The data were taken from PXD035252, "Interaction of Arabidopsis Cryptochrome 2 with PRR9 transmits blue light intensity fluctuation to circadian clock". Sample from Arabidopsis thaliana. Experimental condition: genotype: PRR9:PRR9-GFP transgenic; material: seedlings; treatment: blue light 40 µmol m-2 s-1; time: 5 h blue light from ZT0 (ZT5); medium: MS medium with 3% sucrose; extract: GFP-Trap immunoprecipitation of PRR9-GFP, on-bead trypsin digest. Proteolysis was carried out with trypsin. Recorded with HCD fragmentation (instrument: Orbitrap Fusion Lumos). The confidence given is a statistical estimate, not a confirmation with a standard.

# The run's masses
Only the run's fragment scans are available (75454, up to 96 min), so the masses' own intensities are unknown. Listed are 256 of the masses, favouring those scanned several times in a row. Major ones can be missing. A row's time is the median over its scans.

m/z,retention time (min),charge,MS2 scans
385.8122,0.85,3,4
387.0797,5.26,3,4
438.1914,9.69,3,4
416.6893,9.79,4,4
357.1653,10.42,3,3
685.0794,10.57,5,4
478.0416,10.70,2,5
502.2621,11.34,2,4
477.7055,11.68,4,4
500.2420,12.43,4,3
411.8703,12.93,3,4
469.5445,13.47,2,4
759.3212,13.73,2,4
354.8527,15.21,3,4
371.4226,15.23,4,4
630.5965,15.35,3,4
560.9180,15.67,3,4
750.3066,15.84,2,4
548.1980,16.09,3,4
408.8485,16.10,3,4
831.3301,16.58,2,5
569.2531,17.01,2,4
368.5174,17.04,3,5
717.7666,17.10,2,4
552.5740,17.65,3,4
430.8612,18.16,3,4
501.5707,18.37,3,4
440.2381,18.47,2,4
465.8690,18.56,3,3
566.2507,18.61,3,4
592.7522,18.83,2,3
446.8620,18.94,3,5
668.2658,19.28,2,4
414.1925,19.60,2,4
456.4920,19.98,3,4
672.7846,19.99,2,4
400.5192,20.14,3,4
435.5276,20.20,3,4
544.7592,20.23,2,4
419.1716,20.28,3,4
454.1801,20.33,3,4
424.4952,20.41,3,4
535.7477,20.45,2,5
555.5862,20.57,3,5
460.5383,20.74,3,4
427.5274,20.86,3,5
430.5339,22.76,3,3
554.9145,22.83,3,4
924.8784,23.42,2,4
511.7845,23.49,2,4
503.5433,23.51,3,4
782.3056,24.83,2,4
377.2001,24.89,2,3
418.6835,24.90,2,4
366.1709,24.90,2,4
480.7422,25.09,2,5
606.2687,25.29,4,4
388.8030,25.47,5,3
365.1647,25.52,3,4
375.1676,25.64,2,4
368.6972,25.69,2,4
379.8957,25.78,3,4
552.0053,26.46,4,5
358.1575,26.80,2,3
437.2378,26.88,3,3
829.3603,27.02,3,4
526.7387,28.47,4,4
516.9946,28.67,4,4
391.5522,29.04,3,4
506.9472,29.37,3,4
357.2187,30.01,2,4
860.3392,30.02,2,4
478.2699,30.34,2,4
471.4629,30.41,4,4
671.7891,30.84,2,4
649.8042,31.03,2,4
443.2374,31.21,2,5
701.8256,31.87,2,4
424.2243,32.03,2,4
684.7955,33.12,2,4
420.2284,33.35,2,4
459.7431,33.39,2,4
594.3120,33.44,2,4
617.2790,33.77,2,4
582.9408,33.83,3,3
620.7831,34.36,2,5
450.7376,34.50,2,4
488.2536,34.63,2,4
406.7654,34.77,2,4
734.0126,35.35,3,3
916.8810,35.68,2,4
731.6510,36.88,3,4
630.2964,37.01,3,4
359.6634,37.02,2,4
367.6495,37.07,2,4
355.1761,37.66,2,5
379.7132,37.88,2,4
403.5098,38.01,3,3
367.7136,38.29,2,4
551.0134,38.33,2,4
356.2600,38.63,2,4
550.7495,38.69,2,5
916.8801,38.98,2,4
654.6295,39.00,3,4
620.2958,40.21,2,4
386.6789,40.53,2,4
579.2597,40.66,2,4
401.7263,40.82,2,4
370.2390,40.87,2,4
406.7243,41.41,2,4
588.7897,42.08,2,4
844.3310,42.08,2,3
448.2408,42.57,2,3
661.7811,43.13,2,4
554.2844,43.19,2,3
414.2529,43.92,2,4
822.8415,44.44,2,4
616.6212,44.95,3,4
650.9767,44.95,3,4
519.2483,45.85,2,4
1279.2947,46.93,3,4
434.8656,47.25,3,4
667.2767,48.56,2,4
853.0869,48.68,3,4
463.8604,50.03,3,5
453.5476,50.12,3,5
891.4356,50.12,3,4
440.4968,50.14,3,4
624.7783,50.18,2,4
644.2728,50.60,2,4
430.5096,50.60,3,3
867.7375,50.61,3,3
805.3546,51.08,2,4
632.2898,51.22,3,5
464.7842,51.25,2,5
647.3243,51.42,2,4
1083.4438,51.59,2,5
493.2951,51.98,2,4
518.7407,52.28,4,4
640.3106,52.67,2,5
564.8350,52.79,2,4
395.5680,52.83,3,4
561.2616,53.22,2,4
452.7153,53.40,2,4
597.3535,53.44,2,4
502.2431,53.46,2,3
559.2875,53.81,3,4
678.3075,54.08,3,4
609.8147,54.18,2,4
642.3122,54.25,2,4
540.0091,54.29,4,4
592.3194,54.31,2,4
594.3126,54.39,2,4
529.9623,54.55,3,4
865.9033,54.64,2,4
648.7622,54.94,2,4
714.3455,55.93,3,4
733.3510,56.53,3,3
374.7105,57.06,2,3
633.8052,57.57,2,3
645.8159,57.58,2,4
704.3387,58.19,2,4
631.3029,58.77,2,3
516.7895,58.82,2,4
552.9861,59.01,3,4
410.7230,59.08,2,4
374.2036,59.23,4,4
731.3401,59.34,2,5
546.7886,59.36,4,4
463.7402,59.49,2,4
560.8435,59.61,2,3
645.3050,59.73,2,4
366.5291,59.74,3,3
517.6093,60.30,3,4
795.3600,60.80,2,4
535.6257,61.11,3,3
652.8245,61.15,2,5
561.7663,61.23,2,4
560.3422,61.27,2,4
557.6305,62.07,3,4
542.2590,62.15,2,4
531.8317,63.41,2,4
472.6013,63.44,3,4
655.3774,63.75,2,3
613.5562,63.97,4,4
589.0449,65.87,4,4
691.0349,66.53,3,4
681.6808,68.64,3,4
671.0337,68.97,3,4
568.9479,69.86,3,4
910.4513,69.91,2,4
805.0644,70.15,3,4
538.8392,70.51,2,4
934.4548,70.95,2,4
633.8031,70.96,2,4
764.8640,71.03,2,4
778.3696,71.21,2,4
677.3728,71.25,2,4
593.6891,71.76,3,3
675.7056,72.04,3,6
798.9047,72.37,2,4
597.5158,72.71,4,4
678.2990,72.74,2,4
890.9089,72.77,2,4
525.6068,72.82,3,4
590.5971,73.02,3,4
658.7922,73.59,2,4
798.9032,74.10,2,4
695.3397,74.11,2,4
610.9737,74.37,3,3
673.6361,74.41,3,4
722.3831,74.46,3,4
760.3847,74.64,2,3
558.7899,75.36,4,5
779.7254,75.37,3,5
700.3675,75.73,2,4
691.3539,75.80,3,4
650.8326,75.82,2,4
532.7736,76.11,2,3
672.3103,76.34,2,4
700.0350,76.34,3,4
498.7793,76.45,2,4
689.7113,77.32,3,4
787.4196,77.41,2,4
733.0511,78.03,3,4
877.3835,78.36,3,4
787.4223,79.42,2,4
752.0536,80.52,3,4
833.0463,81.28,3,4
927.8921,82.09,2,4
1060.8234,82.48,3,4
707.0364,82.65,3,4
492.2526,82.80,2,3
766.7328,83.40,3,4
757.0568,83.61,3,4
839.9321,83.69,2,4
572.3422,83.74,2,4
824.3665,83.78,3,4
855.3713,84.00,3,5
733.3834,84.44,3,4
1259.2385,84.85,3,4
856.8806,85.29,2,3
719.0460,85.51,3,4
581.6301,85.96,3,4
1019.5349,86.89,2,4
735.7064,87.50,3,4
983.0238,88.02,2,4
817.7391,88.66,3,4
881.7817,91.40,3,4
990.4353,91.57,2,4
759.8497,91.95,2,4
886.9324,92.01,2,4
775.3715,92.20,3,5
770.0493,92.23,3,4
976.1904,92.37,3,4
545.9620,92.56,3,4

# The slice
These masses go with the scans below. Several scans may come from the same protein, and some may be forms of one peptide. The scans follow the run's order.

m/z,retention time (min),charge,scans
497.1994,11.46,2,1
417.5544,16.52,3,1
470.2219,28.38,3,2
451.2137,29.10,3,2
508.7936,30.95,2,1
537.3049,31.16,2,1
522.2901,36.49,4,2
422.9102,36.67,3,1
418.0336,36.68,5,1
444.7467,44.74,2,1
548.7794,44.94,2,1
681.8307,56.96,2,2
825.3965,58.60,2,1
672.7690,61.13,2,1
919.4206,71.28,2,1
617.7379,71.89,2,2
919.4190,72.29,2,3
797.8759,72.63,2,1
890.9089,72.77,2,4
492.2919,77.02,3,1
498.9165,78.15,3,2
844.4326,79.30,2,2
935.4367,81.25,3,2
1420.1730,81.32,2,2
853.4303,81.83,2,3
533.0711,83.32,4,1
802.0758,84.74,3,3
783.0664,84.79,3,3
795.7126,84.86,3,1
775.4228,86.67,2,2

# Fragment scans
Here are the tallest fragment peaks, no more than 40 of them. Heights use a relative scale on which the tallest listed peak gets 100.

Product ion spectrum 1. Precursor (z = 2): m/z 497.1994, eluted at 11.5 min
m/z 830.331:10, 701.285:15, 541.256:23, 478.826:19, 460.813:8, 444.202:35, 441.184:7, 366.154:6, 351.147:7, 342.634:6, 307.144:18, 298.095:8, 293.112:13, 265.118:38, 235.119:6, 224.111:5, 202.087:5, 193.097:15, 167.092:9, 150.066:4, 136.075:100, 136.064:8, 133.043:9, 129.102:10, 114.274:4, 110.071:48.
Potential peptides:
* YEC(cam)PHC(cam)K (near certain)
Source protein: Protein METHYLENE BLUE SENSITIVITY 2 (MBS2, Q9FFD8) (or a close relative)
Annotated peaks: 110.07 is imm. H; 129.10 is y1-H2O; 133.04 is imm. C(cam); 136.08 is imm. Y; 235.12 is int PH; 265.12 is a2; 293.11 is b2; 298.10 is int HC(cam); 307.14 is y2; 342.63 is y5-NH3 2+; 351.15 is y5 2+; 444.20 is y3; 541.26 is y4; 701.29 is y5; 830.33 is y6

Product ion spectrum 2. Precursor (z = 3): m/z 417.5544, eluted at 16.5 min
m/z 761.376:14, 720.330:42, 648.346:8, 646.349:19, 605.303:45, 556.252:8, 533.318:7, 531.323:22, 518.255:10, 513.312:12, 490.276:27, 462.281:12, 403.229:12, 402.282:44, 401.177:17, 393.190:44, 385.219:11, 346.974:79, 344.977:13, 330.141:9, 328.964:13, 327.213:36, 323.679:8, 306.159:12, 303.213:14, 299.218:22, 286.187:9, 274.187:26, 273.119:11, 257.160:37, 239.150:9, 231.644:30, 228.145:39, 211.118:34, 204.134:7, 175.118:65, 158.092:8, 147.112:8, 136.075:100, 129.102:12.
Potential peptides:
* ARVYDDEVRK (near certain)
Source protein: Ribulose bisphosphate carboxylase/oxygenase activase, chloroplastic (RCA, P10896)
Annotated peaks: 129.10 is y1-H2O; 136.08 is imm. Y; 147.11 is y1; 211.12 is b2-NH3; 228.15 is b2; 257.16 is y4-H2O 2+; 286.19 is y2-NH3; 299.22 is a3; 303.21 is y2; 323.68 is y5 2+; 327.21 is b3; 385.22 is int EVR; 402.28 is y3; 462.28 is a4; 490.28 is b4; 513.31 is y4-H2O; 531.32 is y4; 605.30 is b5; 646.35 is y5; 720.33 is b6; 761.38 is y6

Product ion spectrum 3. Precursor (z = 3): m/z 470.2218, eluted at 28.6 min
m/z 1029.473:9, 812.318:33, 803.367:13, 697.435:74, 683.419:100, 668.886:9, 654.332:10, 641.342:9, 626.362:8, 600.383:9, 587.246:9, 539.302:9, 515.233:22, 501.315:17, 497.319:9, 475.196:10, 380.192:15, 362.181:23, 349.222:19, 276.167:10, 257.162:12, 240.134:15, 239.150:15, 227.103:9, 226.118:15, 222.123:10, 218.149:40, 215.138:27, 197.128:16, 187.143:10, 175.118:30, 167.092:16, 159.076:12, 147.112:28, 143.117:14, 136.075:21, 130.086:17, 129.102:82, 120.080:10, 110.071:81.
Potential peptides:
* ELHPEFH(cam)EDAK (toss-up)
* ELHPEFHE(cam)DAK (long shot)
These differ only in where the modification sits.
Source protein: Large ribosomal subunit protein bL31c (RPL31, Q9FWS4), if the peptide is right
Annotated peaks (first sequence): 110.07 is imm. H; 120.08 is imm. F; 129.10 is y1-H2O; 130.09 is y1-NH3; 147.11 is y1; 167.09 is y3 2+; 215.14 is a2; 218.15 is y2; 362.18 is b3-H2O; 380.19 is b3; 515.23 is y8 2+; 587.25 is b9-H2O 2+; 803.37 is y6; 812.32 is int PEFH(cam)ED; 1029.47 is y8

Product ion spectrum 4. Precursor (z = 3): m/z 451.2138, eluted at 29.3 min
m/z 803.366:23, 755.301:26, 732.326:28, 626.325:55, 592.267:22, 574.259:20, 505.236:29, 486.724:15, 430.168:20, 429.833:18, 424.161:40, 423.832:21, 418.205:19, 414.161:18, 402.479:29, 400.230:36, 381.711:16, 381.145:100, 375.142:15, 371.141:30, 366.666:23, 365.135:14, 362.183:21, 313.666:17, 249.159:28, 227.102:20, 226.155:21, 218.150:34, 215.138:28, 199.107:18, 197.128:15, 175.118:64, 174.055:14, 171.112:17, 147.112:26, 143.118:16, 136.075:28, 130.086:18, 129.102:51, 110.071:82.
Potential peptides:
* ELHPEFHEDAK (very likely)
Source protein: Large ribosomal subunit protein bL31c (RPL31, Q9FWS4)
Annotated peaks: 110.07 is imm. H; 129.10 is y1-H2O; 130.09 is y1-NH3; 147.11 is y1; 215.14 is a2; 218.15 is y2; 362.18 is b3-H2O; 486.72 is y8 2+

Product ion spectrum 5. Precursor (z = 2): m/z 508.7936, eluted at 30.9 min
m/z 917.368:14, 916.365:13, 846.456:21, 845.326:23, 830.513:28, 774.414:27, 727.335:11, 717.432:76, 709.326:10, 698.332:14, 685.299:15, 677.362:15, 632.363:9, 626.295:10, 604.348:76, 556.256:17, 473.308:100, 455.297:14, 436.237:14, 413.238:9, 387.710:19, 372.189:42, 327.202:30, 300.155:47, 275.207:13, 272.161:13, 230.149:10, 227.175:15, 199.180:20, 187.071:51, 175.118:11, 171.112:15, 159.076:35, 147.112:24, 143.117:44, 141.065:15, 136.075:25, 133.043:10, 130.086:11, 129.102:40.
Potential peptides:
* GEIIMPTKK (near certain)
Source protein: Large ribosomal subunit protein bL31c (RPL31, Q9FWS4)
Annotated peaks: 129.10 is y1-H2O; 130.09 is y1-NH3; 147.11 is y1; 159.08 is a2; 187.07 is b2; 199.18 is int II-CO; 227.18 is int II; 230.15 is int TK; 272.16 is a3; 275.21 is y2; 300.16 is b3; 327.20 is int PTK; 413.24 is b4; 455.30 is y4-H2O; 473.31 is y4; 604.35 is y5; 717.43 is y6; 830.51 is y7

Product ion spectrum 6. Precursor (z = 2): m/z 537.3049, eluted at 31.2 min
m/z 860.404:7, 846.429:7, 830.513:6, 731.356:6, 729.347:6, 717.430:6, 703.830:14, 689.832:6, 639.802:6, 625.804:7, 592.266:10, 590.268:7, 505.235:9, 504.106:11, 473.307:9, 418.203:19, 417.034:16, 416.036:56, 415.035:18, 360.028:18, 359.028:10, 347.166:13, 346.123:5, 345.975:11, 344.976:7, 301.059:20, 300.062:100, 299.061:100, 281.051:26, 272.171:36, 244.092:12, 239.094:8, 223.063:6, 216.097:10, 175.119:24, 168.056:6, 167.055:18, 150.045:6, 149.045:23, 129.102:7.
Potential peptides:
* (cam)-GEIIMPTKK (long shot)
* GE(cam)IIMPTKK (long shot)
These differ only in where the modification sits.
Source protein: Large ribosomal subunit protein bL31c (RPL31, Q9FWS4), if the peptide is right
Annotated peaks (first sequence): 129.10 is y1-H2O; 216.10 is a2; 244.09 is b2; 473.31 is y4; 717.43 is y6; 830.51 is y7

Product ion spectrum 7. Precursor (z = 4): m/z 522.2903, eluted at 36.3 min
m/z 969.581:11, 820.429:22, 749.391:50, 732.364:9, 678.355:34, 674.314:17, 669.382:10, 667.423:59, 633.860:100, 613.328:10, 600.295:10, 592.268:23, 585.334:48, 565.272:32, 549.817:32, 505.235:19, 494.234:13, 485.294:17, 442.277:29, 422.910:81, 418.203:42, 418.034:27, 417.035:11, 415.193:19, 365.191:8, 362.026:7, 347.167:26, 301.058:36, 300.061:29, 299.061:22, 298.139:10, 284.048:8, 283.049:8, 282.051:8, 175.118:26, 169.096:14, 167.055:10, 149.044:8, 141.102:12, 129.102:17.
Potential peptides:
* NLHEALAAPAESSKPKPGIR (near certain)
Source protein: Protein METHYLENE BLUE SENSITIVITY 2 (MBS2, Q9FFD8)
Annotated peaks: 141.10 is int AP-CO; 169.10 is int AP; 175.12 is y1; 298.14 is int PAE; 365.19 is b3; 422.91 is y12 3+; 442.28 is y4; 485.29 is y9 2+; 494.23 is b4; 549.82 is y10 2+; 565.27 is b5; 585.33 is y11 2+; 600.30 is int PAESSK; 633.86 is y12 2+; 667.42 is y6; 669.38 is y13 2+; 678.36 is b6; 732.36 is b7-NH3; 749.39 is b7; 820.43 is b8; 969.58 is y9

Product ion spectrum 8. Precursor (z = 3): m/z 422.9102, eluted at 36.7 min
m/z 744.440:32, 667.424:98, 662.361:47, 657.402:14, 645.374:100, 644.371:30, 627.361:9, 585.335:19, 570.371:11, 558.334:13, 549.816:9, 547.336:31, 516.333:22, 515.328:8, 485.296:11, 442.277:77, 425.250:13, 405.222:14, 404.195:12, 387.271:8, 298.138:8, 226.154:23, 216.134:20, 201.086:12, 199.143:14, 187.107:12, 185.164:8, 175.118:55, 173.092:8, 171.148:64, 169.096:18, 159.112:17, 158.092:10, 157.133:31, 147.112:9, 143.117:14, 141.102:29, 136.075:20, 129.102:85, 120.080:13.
Against scan 7, the neutral mass is about 819.42 Da lighter. The peaks in common include scan 7's y1, y4, y6, y9 2+, y10 2+ and y11 2+.
Potential peptides:
* PAESSKPKPGIR (near certain)
Source protein: Protein METHYLENE BLUE SENSITIVITY 2 (MBS2, Q9FFD8)
Annotated peaks: 141.10 is a2; 158.09 is y1-NH3; 169.10 is b2; 175.12 is y1; 298.14 is b3; 425.25 is y4-NH3; 442.28 is y4; 485.30 is y9 2+; 549.82 is y10 2+; 570.37 is y5; 585.34 is y11 2+; 667.42 is y6

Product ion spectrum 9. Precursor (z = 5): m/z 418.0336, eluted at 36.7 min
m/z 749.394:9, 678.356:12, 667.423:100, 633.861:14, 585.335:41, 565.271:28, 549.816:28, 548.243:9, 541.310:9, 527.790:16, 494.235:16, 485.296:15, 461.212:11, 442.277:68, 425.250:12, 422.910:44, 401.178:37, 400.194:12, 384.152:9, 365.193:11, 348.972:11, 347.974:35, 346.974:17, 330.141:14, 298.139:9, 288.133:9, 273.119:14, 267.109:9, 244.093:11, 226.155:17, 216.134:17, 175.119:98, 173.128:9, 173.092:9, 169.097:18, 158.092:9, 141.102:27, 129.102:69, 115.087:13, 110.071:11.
Same neutral mass as scan 7, in a different charge state and at about the same time. The peaks in common include that scan's y1, y4, y6, y9 2+, y10 2+, y11 2+, y12 2+ and y12 3+.
Potential peptides:
* NLHEALAAPAESSKPKPGIR (near certain)
Source protein: Protein METHYLENE BLUE SENSITIVITY 2 (MBS2, Q9FFD8)
Annotated peaks: 110.07 is imm. H; 141.10 is int AP-CO; 158.09 is y1-NH3; 169.10 is int AP; 175.12 is y1; 216.13 is int SK; 226.16 is int KP; 267.11 is int HE; 298.14 is int PAE; 365.19 is b3; 422.91 is y12 3+; 425.25 is y4-NH3; 442.28 is y4; 485.30 is y9 2+; 494.24 is b4; 548.24 is b5-NH3; 549.82 is y10 2+; 565.27 is b5; 585.34 is y11 2+; 633.86 is y12 2+; 667.42 is y6; 678.36 is b6; 749.39 is b7

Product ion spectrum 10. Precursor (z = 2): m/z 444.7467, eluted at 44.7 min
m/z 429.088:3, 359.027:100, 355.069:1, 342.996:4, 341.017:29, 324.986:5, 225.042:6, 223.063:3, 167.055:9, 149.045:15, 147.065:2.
Potential peptides:
* GEIIMPTK (toss-up)
Source protein: Large ribosomal subunit protein bL31c (RPL31, Q9FWS4), if the peptide is right
Annotated peaks: no assignments

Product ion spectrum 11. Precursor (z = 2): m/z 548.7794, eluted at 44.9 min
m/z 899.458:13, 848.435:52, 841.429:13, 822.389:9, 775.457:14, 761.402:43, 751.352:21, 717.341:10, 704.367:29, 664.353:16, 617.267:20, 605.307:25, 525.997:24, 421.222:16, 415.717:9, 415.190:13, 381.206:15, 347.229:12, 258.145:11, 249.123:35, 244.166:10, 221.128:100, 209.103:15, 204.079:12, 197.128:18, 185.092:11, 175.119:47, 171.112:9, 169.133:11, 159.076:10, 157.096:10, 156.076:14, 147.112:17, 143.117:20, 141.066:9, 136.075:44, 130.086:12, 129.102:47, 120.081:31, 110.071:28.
Potential peptides:
* TFSPSTESLK (near certain)
Source protein: Starch synthase 2, chloroplastic/amyloplastic (SS2, Q9MAC8)
Annotated peaks: 120.08 is imm. F; 129.10 is y1-H2O; 130.09 is y1-NH3; 147.11 is y1; 157.10 is int SP-CO; 185.09 is int SP; 221.13 is a2; 249.12 is b2; 347.23 is y3; 381.21 is y7 2+; 415.72 is y8-H2O 2+; 664.35 is y6; 761.40 is y7; 848.44 is y8

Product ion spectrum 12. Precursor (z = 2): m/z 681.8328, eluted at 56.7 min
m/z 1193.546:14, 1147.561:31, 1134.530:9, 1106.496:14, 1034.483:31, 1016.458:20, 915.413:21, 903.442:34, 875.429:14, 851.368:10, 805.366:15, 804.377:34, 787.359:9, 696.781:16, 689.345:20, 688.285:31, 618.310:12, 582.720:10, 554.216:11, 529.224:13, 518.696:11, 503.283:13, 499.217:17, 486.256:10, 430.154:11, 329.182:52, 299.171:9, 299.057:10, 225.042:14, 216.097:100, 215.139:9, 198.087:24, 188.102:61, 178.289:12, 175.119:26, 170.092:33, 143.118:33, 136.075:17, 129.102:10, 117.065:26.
Potential peptides:
* (cam)-SALMVDADQVEK (likely)
Source protein: Large ribosomal subunit protein bL31c (RPL31, Q9FWS4), if the peptide is right
Annotated peaks: 117.07 is a1; 129.10 is y1-H2O; 188.10 is a2; 198.09 is b2-H2O; 216.10 is b2; 329.18 is b3; 430.15 is int DADQ; 486.26 is y4-NH3; 503.28 is y4; 618.31 is y5; 689.35 is y6; 804.38 is y7; 903.44 is y8; 1034.48 is y9; 1147.56 is y10

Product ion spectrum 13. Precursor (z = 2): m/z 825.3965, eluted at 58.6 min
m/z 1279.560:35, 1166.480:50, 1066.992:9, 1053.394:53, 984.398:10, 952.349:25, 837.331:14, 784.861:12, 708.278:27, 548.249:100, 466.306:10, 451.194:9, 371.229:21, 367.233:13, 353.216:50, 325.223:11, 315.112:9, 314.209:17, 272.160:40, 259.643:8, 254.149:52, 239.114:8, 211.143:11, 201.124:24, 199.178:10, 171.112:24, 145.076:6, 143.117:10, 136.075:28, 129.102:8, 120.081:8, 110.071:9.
Potential peptides:
* AVTVIITDEC(cam)PGC(cam)SK (near certain)
Source protein: Expansin-B3 (EXPB3, Q9M0I2)
Annotated peaks: 129.10 is y1-H2O; 143.12 is a2; 171.11 is b2; 201.12 is int VT; 254.15 is b3-H2O; 272.16 is b3; 314.21 is int TVI; 315.11 is int C(cam)PG; 353.22 is b4-H2O; 371.23 is b4; 451.19 is y4; 466.31 is b5-H2O; 548.25 is y5; 708.28 is y6; 952.35 is y8; 1053.39 is y9; 1166.48 is y10; 1279.56 is y11

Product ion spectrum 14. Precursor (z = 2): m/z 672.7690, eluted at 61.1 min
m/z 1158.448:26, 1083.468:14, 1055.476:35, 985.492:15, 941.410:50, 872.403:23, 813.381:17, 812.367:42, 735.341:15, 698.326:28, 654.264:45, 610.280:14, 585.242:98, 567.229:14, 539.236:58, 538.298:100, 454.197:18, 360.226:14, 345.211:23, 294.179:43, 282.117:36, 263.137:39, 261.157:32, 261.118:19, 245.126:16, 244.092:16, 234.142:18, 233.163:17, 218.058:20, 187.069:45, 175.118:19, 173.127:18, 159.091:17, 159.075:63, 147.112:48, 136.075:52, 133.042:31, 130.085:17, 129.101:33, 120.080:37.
Potential peptides:
* DAGC(cam)ENC(cam)PFFK (near certain)
Source protein: Transcription elongation factor SPT4 homolog 2 (At5g63670, Q94C60)
Annotated peaks: 120.08 is imm. F; 129.10 is y1-H2O; 130.09 is y1-NH3; 133.04 is imm. C(cam); 147.11 is y1; 159.08 is a2; 187.07 is b2; 218.06 is int GC(cam); 244.09 is b3; 245.13 is int PF; 294.18 is y2; 538.30 is y4; 698.33 is y5; 812.37 is y6; 941.41 is y7

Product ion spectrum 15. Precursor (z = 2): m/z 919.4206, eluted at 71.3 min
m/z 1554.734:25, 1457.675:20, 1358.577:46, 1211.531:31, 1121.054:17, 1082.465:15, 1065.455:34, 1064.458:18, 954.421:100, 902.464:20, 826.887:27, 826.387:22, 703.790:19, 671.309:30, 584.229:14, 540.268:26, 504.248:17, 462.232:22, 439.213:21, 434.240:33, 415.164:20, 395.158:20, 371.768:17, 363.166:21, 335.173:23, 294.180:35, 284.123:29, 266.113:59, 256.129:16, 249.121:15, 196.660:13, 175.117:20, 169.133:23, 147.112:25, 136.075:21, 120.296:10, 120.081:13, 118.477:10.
Potential peptides:
* EGPPVFEQPE(cam)MTYEK (likely)
Source protein: Ribulose bisphosphate carboxylase/oxygenase activase, chloroplastic (RCA, P10896), if the peptide is right
Annotated peaks: 120.08 is imm. F; 136.08 is imm. Y; 147.11 is y1; 256.13 is a3; 266.11 is b3-H2O; 284.12 is b3; 294.18 is int PPV; 363.17 is b4-H2O; 415.16 is int PE(cam)M; 439.21 is y3; 462.23 is b5-H2O; 504.25 is int VFEQ; 540.27 is y4; 671.31 is y5; 826.39 is y13 2+; 826.89 is y13 2+ isotope; 954.42 is y7; 1064.46 is y8-H2O; 1065.46 is y8-NH3; 1082.47 is y8; 1211.53 is y9; 1358.58 is y10; 1457.68 is y11; 1554.73 is y12

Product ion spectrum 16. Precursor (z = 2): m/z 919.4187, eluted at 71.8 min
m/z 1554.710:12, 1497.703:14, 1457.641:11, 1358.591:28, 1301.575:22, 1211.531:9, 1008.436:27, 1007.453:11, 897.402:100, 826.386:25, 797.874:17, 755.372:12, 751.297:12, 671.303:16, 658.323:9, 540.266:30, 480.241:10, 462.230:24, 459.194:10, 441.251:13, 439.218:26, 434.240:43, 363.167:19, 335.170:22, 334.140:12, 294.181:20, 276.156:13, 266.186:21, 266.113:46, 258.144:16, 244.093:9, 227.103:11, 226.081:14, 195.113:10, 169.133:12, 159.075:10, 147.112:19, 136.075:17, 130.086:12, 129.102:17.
Potential peptides:
* EGPPVFE(cam)QPEMTYEK (likely)
Source protein: Ribulose bisphosphate carboxylase/oxygenase activase, chloroplastic (RCA, P10896), if the peptide is right
Annotated peaks: 129.10 is y1-H2O; 130.09 is y1-NH3; 136.08 is imm. Y; 147.11 is y1; 159.08 is a2; 195.11 is int PP; 227.10 is int PE; 258.14 is y2-H2O; 266.11 is b3-H2O; 276.16 is y2; 294.18 is int PPV; 334.14 is int FE(cam); 363.17 is b4-H2O; 439.22 is y3; 441.25 is int PPVF; 462.23 is b5-H2O; 480.24 is b5; 540.27 is y4; 658.32 is int PVFE(cam)Q; 671.30 is y5; 751.30 is int PEMTYE; 755.37 is int PPVFE(cam)Q; 826.39 is y13 2+; 897.40 is y7; 1007.45 is y8-H2O; 1008.44 is y8-NH3; 1211.53 is y9; 1358.59 is y10; 1457.64 is y11; 1554.71 is y12

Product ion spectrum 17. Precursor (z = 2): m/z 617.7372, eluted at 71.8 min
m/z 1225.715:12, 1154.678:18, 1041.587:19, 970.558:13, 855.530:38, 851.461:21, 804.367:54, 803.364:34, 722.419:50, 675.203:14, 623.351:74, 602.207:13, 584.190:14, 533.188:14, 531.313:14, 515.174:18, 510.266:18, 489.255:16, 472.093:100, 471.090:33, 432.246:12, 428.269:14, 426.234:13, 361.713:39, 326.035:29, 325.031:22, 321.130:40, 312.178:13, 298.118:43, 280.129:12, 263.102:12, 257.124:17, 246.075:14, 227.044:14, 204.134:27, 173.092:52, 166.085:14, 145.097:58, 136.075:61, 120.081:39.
Potential peptides:
* (cam)-SDDGTC(cam)VYNF (long shot)
Source protein: Ribulose bisphosphate carboxylase/oxygenase activase, chloroplastic (RCA, P10896), if the peptide is right
Annotated peaks: 120.08 is imm. F; 136.08 is imm. Y; 166.09 is y1; 263.10 is y2-NH3; 280.13 is y2; 515.17 is b5-H2O; 533.19 is b5; 675.20 is b6-H2O

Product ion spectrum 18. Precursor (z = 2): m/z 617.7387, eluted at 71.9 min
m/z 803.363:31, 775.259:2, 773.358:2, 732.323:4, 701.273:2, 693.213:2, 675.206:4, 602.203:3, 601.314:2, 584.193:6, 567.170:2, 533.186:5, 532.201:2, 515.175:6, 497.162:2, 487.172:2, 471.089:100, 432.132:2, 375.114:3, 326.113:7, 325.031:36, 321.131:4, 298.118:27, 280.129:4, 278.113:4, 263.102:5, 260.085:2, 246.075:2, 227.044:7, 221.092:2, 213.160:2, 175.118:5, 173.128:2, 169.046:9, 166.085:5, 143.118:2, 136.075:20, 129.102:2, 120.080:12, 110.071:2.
Potential peptides:
* (cam)-SDDGTC(cam)VYNF (likely)
Source protein: Ribulose bisphosphate carboxylase/oxygenase activase, chloroplastic (RCA, P10896), if the peptide is right
Annotated peaks: 120.08 is imm. F; 136.08 is imm. Y; 166.09 is y1; 260.09 is b2; 263.10 is y2-NH3; 280.13 is y2; 375.11 is b3; 432.13 is b4; 515.18 is b5-H2O; 533.19 is b5; 675.21 is b6-H2O; 693.21 is b6

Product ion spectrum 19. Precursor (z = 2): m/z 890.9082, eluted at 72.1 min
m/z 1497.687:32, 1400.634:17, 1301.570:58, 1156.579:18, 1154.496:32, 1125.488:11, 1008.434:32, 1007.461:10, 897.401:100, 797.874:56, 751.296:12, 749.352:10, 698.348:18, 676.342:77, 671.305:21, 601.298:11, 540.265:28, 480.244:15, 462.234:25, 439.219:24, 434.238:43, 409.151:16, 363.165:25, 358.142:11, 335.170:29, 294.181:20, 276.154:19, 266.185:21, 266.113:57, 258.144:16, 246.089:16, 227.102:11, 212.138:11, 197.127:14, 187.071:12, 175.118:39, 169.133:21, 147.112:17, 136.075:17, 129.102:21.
Potential peptides:
* EGPPVFEQPEMTYEK (near certain)
Source protein: Ribulose bisphosphate carboxylase/oxygenase activase, chloroplastic (RCA, P10896)
Annotated peaks: 129.10 is y1-H2O; 136.08 is imm. Y; 147.11 is y1; 169.13 is int PV-CO; 187.07 is b2; 197.13 is int PV; 227.10 is int PE; 258.14 is y2-H2O; 266.11 is b3-H2O; 276.15 is y2; 294.18 is int PPV; 358.14 is int PEM; 363.17 is b4-H2O; 439.22 is y3; 462.23 is b5-H2O; 480.24 is b5; 540.27 is y4; 601.30 is int PVFEQ; 671.31 is y5; 698.35 is int PPVFEQ; 749.35 is y12 2+; 751.30 is int PEMTYE; 797.87 is y13 2+; 897.40 is y7; 1008.43 is y8-NH3; 1154.50 is y9; 1301.57 is y10; 1400.63 is y11; 1497.69 is y12

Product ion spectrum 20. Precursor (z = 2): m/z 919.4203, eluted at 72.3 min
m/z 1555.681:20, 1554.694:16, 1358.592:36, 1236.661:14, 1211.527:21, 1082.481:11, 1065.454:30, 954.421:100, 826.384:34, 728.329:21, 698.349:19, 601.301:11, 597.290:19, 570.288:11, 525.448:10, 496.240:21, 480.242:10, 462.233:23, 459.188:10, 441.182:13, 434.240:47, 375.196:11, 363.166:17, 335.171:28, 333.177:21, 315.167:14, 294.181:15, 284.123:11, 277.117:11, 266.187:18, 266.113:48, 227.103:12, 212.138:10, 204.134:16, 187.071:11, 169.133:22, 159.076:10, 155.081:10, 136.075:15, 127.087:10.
Potential peptides:
* EGPPVFEQPEMTYE(cam)K (toss-up)
* EGPPVFEQPEMTYEK(cam) (long shot)
These differ only in where the modification sits.
Source protein: Ribulose bisphosphate carboxylase/oxygenase activase, chloroplastic (RCA, P10896), if the peptide is right
Annotated peaks (first sequence): 127.09 is int GP-CO; 136.08 is imm. Y; 155.08 is int GP; 159.08 is a2; 187.07 is b2; 227.10 is int PE; 266.11 is b3-H2O; 277.12 is int FE; 284.12 is b3; 294.18 is int PPV; 315.17 is y2-H2O; 333.18 is y2; 363.17 is b4-H2O; 459.19 is int PEMT; 462.23 is b5-H2O; 480.24 is b5; 496.24 is y3; 570.29 is int PPVFE; 597.29 is y4; 601.30 is int PVFEQ; 698.35 is int PPVFEQ; 728.33 is y5; 826.38 is y13 2+; 954.42 is y7; 1065.45 is y8-NH3; 1082.48 is y8; 1211.53 is y9; 1358.59 is y10; 1554.69 is y12

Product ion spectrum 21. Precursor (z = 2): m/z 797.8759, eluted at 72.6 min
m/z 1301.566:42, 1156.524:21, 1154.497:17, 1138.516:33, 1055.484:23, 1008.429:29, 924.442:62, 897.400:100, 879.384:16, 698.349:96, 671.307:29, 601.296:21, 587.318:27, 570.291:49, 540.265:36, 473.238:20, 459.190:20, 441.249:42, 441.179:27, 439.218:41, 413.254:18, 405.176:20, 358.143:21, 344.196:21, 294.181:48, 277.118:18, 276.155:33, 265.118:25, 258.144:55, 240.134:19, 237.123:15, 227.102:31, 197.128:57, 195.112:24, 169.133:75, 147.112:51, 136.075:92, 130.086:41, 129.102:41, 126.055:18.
Against scan 19, the neutral mass is about 186.06 Da lighter. The peaks in common include that scan's y1, y2, y3, y4, y5, y7, y9 and y10. Moved by the same mass: that scan's b5 to 294.18 (b3 here).
Potential peptides:
* PPVFEQPEMTYEK (near certain)
Source protein: Ribulose bisphosphate carboxylase/oxygenase activase, chloroplastic (RCA, P10896)
Annotated peaks: 129.10 is y1-H2O; 130.09 is y1-NH3; 136.08 is imm. Y; 147.11 is y1; 169.13 is int PV-CO; 195.11 is b2; 197.13 is int PV; 227.10 is int PE; 237.12 is int TY-CO; 258.14 is y2-H2O; 265.12 is int TY; 276.16 is y2; 277.12 is int FE; 294.18 is b3; 344.20 is int PVF; 358.14 is int PEM; 405.18 is int FEQ; 413.25 is a4; 439.22 is y3; 441.25 is b4; 459.19 is int PEMT; 473.24 is int PVFE; 540.27 is y4; 570.29 is b5; 601.30 is int PVFEQ; 671.31 is y5; 698.35 is b6; 879.38 is y7-H2O; 897.40 is y7; 924.44 is b8; 1008.43 is y8-NH3; 1055.48 is b9; 1138.52 is b10-H2O; 1154.50 is y9; 1156.52 is b10; 1301.57 is y10

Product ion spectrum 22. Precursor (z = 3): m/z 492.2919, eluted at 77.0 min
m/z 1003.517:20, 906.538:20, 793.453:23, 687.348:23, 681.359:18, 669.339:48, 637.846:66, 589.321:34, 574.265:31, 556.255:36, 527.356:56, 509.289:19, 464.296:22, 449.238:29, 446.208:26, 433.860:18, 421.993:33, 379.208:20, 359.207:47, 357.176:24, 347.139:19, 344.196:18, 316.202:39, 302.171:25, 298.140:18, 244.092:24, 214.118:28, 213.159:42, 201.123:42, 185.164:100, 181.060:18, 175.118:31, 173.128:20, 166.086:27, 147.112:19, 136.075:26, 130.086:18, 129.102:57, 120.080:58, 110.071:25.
Potential peptides:
* IVLDQLEHPGIIK (very likely)
Source protein: 3-phosphoinositide-dependent protein kinase 1 (PDPK1, Q9XF67)
Annotated peaks: 110.07 is imm. H; 129.10 is y1-H2O; 130.09 is y1-NH3; 147.11 is y1; 185.16 is a2; 213.16 is b2; 357.18 is int LDQ; 509.29 is y9-NH3 2+; 527.36 is y5; 793.45 is y7; 906.54 is y8

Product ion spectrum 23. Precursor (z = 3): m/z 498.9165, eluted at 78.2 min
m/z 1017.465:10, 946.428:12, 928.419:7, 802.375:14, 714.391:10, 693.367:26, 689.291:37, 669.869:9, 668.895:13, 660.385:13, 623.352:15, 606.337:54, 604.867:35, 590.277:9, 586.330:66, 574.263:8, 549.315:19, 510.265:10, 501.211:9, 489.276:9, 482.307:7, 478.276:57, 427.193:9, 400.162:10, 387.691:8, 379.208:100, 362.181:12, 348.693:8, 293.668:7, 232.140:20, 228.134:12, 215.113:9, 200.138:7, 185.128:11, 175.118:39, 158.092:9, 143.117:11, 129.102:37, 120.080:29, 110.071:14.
Potential peptides:
* TSTHFDLSGAVFGR (near certain)
Source protein: Expansin-B3 (EXPB3, Q9M0I2)
Annotated peaks: 110.07 is imm. H; 120.08 is imm. F; 158.09 is y1-NH3; 175.12 is y1; 215.11 is y2-NH3; 228.13 is int GAV; 232.14 is y2; 362.18 is y3-NH3; 379.21 is y3; 400.16 is int HFD; 427.19 is b4; 478.28 is y4; 501.21 is int THFD; 549.32 is y5; 574.26 is b5; 606.34 is y6; 689.29 is b6; 693.37 is y7; 802.38 is b7; 928.42 is b9-H2O; 946.43 is b9; 1017.47 is b10

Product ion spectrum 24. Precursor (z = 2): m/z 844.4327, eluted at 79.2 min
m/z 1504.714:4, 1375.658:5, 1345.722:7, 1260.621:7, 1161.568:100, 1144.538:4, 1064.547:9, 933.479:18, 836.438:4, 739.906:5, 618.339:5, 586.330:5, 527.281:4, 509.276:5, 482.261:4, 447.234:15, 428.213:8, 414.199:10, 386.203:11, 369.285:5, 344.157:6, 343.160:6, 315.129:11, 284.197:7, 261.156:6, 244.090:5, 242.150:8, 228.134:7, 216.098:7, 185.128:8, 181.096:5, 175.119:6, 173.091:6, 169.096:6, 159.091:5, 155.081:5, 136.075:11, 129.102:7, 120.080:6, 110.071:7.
Potential peptides:
* IAGADVPMPYAANLER (very likely)
Source protein: Pyruvate dehydrogenase E1 component subunit beta-1, mitochondrial (PDH2, Q38799)
Annotated peaks: 136.08 is imm. Y; 175.12 is y1; 185.13 is b2; 228.13 is int NL; 242.15 is b3; 244.09 is int GAD; 315.13 is int AGAD; 343.16 is int GADV; 428.21 is b5; 509.28 is b6-H2O; 527.28 is b6; 933.48 is y8; 1144.54 is y10-NH3; 1161.57 is y10; 1375.66 is y12

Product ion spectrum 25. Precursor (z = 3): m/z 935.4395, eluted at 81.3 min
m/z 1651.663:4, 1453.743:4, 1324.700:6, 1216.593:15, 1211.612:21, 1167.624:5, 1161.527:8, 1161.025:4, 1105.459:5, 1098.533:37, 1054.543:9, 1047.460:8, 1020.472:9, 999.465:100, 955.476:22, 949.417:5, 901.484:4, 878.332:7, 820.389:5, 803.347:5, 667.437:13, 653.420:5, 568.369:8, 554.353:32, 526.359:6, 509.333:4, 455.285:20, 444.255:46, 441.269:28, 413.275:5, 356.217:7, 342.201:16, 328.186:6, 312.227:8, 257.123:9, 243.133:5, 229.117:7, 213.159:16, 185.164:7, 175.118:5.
Potential peptides:
* GAQQVNLPVPEGC(cam)TDPVAENFDPTAR + a sodium ion in place of a proton (+21.982 Da) (site open) (toss-up)
Source protein: Ribulose bisphosphate carboxylase/oxygenase activase, chloroplastic (RCA, P10896), if the peptide is right
Annotated peaks: 175.12 is y1; 257.12 is b3; 444.26 is y4; 820.39 is y7; 1020.47 is y9; 1047.46 is y19 2+; 1161.03 is y21 2+; 1161.53 is y21 2+ isotope; 1216.59 is y11

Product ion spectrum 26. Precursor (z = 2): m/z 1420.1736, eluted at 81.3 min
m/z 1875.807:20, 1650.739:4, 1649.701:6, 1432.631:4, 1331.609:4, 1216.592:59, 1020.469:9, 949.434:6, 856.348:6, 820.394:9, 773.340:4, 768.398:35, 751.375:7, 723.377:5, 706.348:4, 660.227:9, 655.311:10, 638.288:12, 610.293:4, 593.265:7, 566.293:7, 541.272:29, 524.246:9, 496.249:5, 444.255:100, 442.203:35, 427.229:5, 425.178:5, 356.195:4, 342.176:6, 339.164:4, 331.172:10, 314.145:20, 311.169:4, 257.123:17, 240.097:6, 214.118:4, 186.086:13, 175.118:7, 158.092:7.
Potential peptides:
* (cam)-GAQQVNLPVPEGC(cam)TDPVAENFDPTAR (likely)
Source protein: Ribulose bisphosphate carboxylase/oxygenase activase, chloroplastic (RCA, P10896), if the peptide is right
Annotated peaks: 158.09 is a2; 175.12 is y1; 186.09 is b2; 214.12 is int VN; 257.12 is int QQ; 314.15 is b3; 342.18 is int QVN; 425.18 is b4-NH3; 427.23 is y4-NH3; 442.20 is b4; 444.26 is y4; 524.25 is b5-NH3; 541.27 is b5; 638.29 is b6-NH3; 655.31 is b6; 660.23 is int PEGC(cam)TD; 706.35 is y6; 751.38 is b7-NH3; 768.40 is b7; 820.39 is y7; 949.43 is y8; 1020.47 is y9; 1216.59 is y11; 1331.61 is y12; 1649.70 is y15; 1875.81 is y17

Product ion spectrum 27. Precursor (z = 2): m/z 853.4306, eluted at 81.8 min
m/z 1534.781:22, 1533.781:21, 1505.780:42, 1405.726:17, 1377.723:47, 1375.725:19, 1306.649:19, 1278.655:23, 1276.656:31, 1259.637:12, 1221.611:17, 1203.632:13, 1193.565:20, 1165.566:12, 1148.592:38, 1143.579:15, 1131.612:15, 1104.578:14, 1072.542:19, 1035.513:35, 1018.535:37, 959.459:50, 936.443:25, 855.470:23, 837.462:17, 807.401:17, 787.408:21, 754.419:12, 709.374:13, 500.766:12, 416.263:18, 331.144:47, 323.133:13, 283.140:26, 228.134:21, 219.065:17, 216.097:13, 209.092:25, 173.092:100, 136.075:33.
Potential peptides:
* YLSQAALGDANADAIGR (very likely)
Source protein: Ribulose bisphosphate carboxylase/oxygenase activase, chloroplastic (RCA, P10896)
Annotated peaks: 136.08 is imm. Y; 416.26 is y4; 787.41 is y8; 959.46 is y10; 1072.54 is y11; 1143.58 is y12

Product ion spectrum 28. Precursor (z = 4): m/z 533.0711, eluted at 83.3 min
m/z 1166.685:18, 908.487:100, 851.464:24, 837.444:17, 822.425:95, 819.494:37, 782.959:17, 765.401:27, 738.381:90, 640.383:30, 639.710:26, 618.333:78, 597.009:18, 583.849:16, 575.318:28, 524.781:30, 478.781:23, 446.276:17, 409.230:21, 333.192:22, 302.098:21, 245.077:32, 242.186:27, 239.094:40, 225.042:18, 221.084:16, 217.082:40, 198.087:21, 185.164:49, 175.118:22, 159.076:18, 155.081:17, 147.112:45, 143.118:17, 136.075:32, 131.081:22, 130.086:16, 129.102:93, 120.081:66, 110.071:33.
Potential peptides:
* IVKPQHFLPIHGELLFLK (very likely)
Source protein: Ribonuclease J (RNJ, Q84W56)
Annotated peaks: 110.07 is imm. H; 120.08 is imm. F; 129.10 is y1-H2O; 130.09 is y1-NH3; 147.11 is y1; 185.16 is a2; 242.19 is y2-H2O; 478.78 is y8 2+; 583.85 is y10 2+; 597.01 is y15 3+; 639.71 is y16 3+; 819.49 is y7; 1166.69 is y10
Probably mixed in: DEGFGSLWR, 2+, precursor 533.75. Ions: 175.12 is y1; 245.08 is b2; 302.10 is b3; 618.33 is y5; 765.40 is y6; 822.43 is y7

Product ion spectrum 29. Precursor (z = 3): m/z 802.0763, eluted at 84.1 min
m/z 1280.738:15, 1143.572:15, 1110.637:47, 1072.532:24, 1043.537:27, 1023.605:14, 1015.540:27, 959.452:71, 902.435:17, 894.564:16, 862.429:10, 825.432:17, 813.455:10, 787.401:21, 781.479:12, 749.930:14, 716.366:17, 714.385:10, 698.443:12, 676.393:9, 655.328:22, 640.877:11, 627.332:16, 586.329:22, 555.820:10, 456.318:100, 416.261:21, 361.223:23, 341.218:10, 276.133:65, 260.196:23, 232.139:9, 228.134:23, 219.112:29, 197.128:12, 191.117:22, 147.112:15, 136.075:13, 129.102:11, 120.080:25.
Against scan 27, the neutral mass is about 698.36 Da heavier. The peaks in common include that scan's y4, y8, y10, y11 and y12.
Potential peptides:
* VQLAE(cam)TYLSQAALGDANADAIGR (likely)
Source protein: Ribulose bisphosphate carboxylase/oxygenase activase, chloroplastic (RCA, P10896), if the peptide is right
Annotated peaks: 136.08 is imm. Y; 228.13 is b2; 232.14 is y2; 341.22 is b3; 416.26 is y4; 716.37 is y7; 787.40 is y8; 862.43 is b7; 902.44 is y9; 959.45 is y10; 1072.53 is y11; 1143.57 is y12

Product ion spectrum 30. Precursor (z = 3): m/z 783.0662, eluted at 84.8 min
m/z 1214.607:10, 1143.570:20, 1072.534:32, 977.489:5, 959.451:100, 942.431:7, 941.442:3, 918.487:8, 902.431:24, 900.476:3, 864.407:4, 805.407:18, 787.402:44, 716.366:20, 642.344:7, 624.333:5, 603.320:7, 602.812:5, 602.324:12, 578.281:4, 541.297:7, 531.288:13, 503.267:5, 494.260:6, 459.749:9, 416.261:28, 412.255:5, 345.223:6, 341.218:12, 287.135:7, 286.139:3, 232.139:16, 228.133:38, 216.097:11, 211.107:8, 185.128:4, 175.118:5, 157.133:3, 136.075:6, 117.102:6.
Compared with scan 27, the neutral mass is about 641.33 Da heavier. Shared peaks include that scan's y4, y8, y10, y11 and y12.
Potential peptides:
* VQLAETYLSQAALGDANADAIGR (near certain)
Source protein: Ribulose bisphosphate carboxylase/oxygenase activase, chloroplastic (RCA, P10896)
Annotated peaks: 136.08 is imm. Y; 157.13 is int LA-CO; 175.12 is y1; 185.13 is int LA; 211.11 is b2-NH3; 216.10 is int SQ; 228.13 is b2; 232.14 is y2; 286.14 is int LGD; 287.14 is int SQA; 341.22 is b3; 345.22 is y3; 412.26 is b4; 416.26 is y4; 531.29 is y5; 541.30 is b5; 602.32 is y6; 624.33 is b6-H2O; 642.34 is b6; 716.37 is y7; 787.40 is y8; 805.41 is b7; 900.48 is b8-H2O; 902.43 is y9; 918.49 is b8; 941.44 is y10-H2O; 942.43 is y10-NH3; 959.45 is y10; 1072.53 is y11; 1143.57 is y12; 1214.61 is y13

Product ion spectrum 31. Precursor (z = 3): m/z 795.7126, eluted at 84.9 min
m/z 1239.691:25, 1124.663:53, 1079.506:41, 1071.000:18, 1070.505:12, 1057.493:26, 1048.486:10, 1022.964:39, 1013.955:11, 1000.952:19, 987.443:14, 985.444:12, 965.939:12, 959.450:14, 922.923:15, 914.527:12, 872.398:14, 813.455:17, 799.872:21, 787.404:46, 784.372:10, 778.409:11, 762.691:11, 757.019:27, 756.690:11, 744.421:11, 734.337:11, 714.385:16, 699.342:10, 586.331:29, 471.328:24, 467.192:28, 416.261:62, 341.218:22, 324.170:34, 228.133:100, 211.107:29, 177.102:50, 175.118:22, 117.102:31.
Potential peptides: unknown

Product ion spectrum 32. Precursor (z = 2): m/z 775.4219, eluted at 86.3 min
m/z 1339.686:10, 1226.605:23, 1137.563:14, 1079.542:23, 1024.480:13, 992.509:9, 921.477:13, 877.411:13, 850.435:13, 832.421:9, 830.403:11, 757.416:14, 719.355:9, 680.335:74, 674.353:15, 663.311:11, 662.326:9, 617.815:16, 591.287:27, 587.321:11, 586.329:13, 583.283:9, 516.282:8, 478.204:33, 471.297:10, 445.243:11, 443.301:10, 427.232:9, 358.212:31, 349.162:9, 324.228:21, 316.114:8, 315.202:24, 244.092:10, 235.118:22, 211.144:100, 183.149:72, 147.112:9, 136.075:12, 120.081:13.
Potential peptides:
* IPLFSAAGLPHNEIA (near certain)
Source protein: V-type proton ATPase subunit B3 (VHA-B3, Q8W4E2) (or a close relative)
Annotated peaks: 120.08 is imm. F; 183.15 is a2; 211.14 is b2; 235.12 is int PH; 244.09 is int NE; 324.23 is b3; 349.16 is int PHN; 358.21 is int PLF; 443.30 is a4; 445.24 is int PLFS; 471.30 is b4; 478.20 is int PHNE; 516.28 is int PLFSA; 583.28 is y5; 591.29 is int PHNEI; 662.33 is y6-H2O; 663.31 is y6-NH3; 674.35 is b13 2+; 680.34 is y6; 757.42 is b8; 832.42 is y8-H2O; 850.44 is y8; 921.48 is y9; 992.51 is y10; 1079.54 is y11; 1226.61 is y12; 1339.69 is y13

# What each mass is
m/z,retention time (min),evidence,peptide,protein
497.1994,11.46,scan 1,YEC(cam)PHC(cam)K,MBS2 (or a close relative)
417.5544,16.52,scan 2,ARVYDDEVRK,RCA
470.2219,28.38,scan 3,ELHPEFH(cam)EDAK (uncertain),"RPL31, if the peptide is right"
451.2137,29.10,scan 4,ELHPEFHEDAK,RPL31
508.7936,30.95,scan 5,GEIIMPTKK,RPL31
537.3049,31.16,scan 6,(cam)-GEIIMPTKK (only a guess),"RPL31, if the peptide is right"
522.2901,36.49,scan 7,NLHEALAAPAESSKPKPGIR,MBS2
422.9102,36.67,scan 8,PAESSKPKPGIR,MBS2
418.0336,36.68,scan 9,NLHEALAAPAESSKPKPGIR,MBS2
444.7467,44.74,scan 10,GEIIMPTK (uncertain),"RPL31, if the peptide is right"
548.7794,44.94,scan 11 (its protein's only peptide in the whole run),TFSPSTESLK,SS2 (rests on one peptide)
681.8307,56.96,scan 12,(cam)-SALMVDADQVEK (uncertain),"RPL31, if the peptide is right"
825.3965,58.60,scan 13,AVTVIITDEC(cam)PGC(cam)SK,EXPB3
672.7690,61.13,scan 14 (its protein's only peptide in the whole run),DAGC(cam)ENC(cam)PFFK,At5g63670 (rests on one peptide)
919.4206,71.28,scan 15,EGPPVFEQPE(cam)MTYEK (uncertain),"RCA, if the peptide is right"
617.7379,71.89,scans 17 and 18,(cam)-SDDGTC(cam)VYNF (uncertain),"RCA, if the peptide is right"
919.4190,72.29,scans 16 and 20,EGPPVFE(cam)QPEMTYEK (uncertain),"RCA, if the peptide is right"
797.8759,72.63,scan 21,PPVFEQPEMTYEK,RCA
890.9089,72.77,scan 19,EGPPVFEQPEMTYEK,RCA
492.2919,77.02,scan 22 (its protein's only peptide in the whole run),IVLDQLEHPGIIK,PDPK1 (rests on one peptide)
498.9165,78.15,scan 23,TSTHFDLSGAVFGR,EXPB3
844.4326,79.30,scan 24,IAGADVPMPYAANLER,PDH2
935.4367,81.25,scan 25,"GAQQVNLPVPEGC(cam)TDPVAENFDPTAR and a sodium ion in place of a proton (+21.982 Da), position not fixed by the fragments (only a guess)","RCA, if the peptide is right"
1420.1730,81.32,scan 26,(cam)-GAQQVNLPVPEGC(cam)TDPVAENFDPTAR (uncertain),"RCA, if the peptide is right"
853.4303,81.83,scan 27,YLSQAALGDANADAIGR,RCA
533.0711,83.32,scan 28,IVKPQHFLPIHGELLFLK,RNJ
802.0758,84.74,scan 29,VQLAE(cam)TYLSQAALGDANADAIGR (uncertain),"RCA, if the peptide is right"
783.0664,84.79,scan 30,VQLAETYLSQAALGDANADAIGR,RCA
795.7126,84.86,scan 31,unassigned,-
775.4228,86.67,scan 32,IPLFSAAGLPHNEIA,VHA-B3 (or a close relative)

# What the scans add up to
- Scans 1, 7, 8 and 9: 3 peptides of Protein METHYLENE BLUE SENSITIVITY 2 (MBS2, Q9FFD8). These scans cover residues 47-53 and 80-99 of its 104 residues. 1 of the peptides could also come from a close relative.
- Scans 2, 19, 21, 27 and 30: 5 peptides of Ribulose bisphosphate carboxylase/oxygenase activase, chloroplastic (RCA, P10896). These scans cover residues 350-359, 378-392 and 410-432 of its 474 residues. Scans 15, 16, 17, 18, 20, 25, 26 and 29 may belong here too.
- Scans 4 and 5: 2 peptides of Large ribosomal subunit protein bL31c (RPL31, Q9FWS4). These scans cover residues 52-62 and 127-135 of its 144 residues. Scans 3, 6, 10 and 12 may belong here too.
- Scans 13 and 23: 2 peptides of Expansin-B3 (EXPB3, Q9M0I2). These scans cover residues 104-132 of its 264 residues.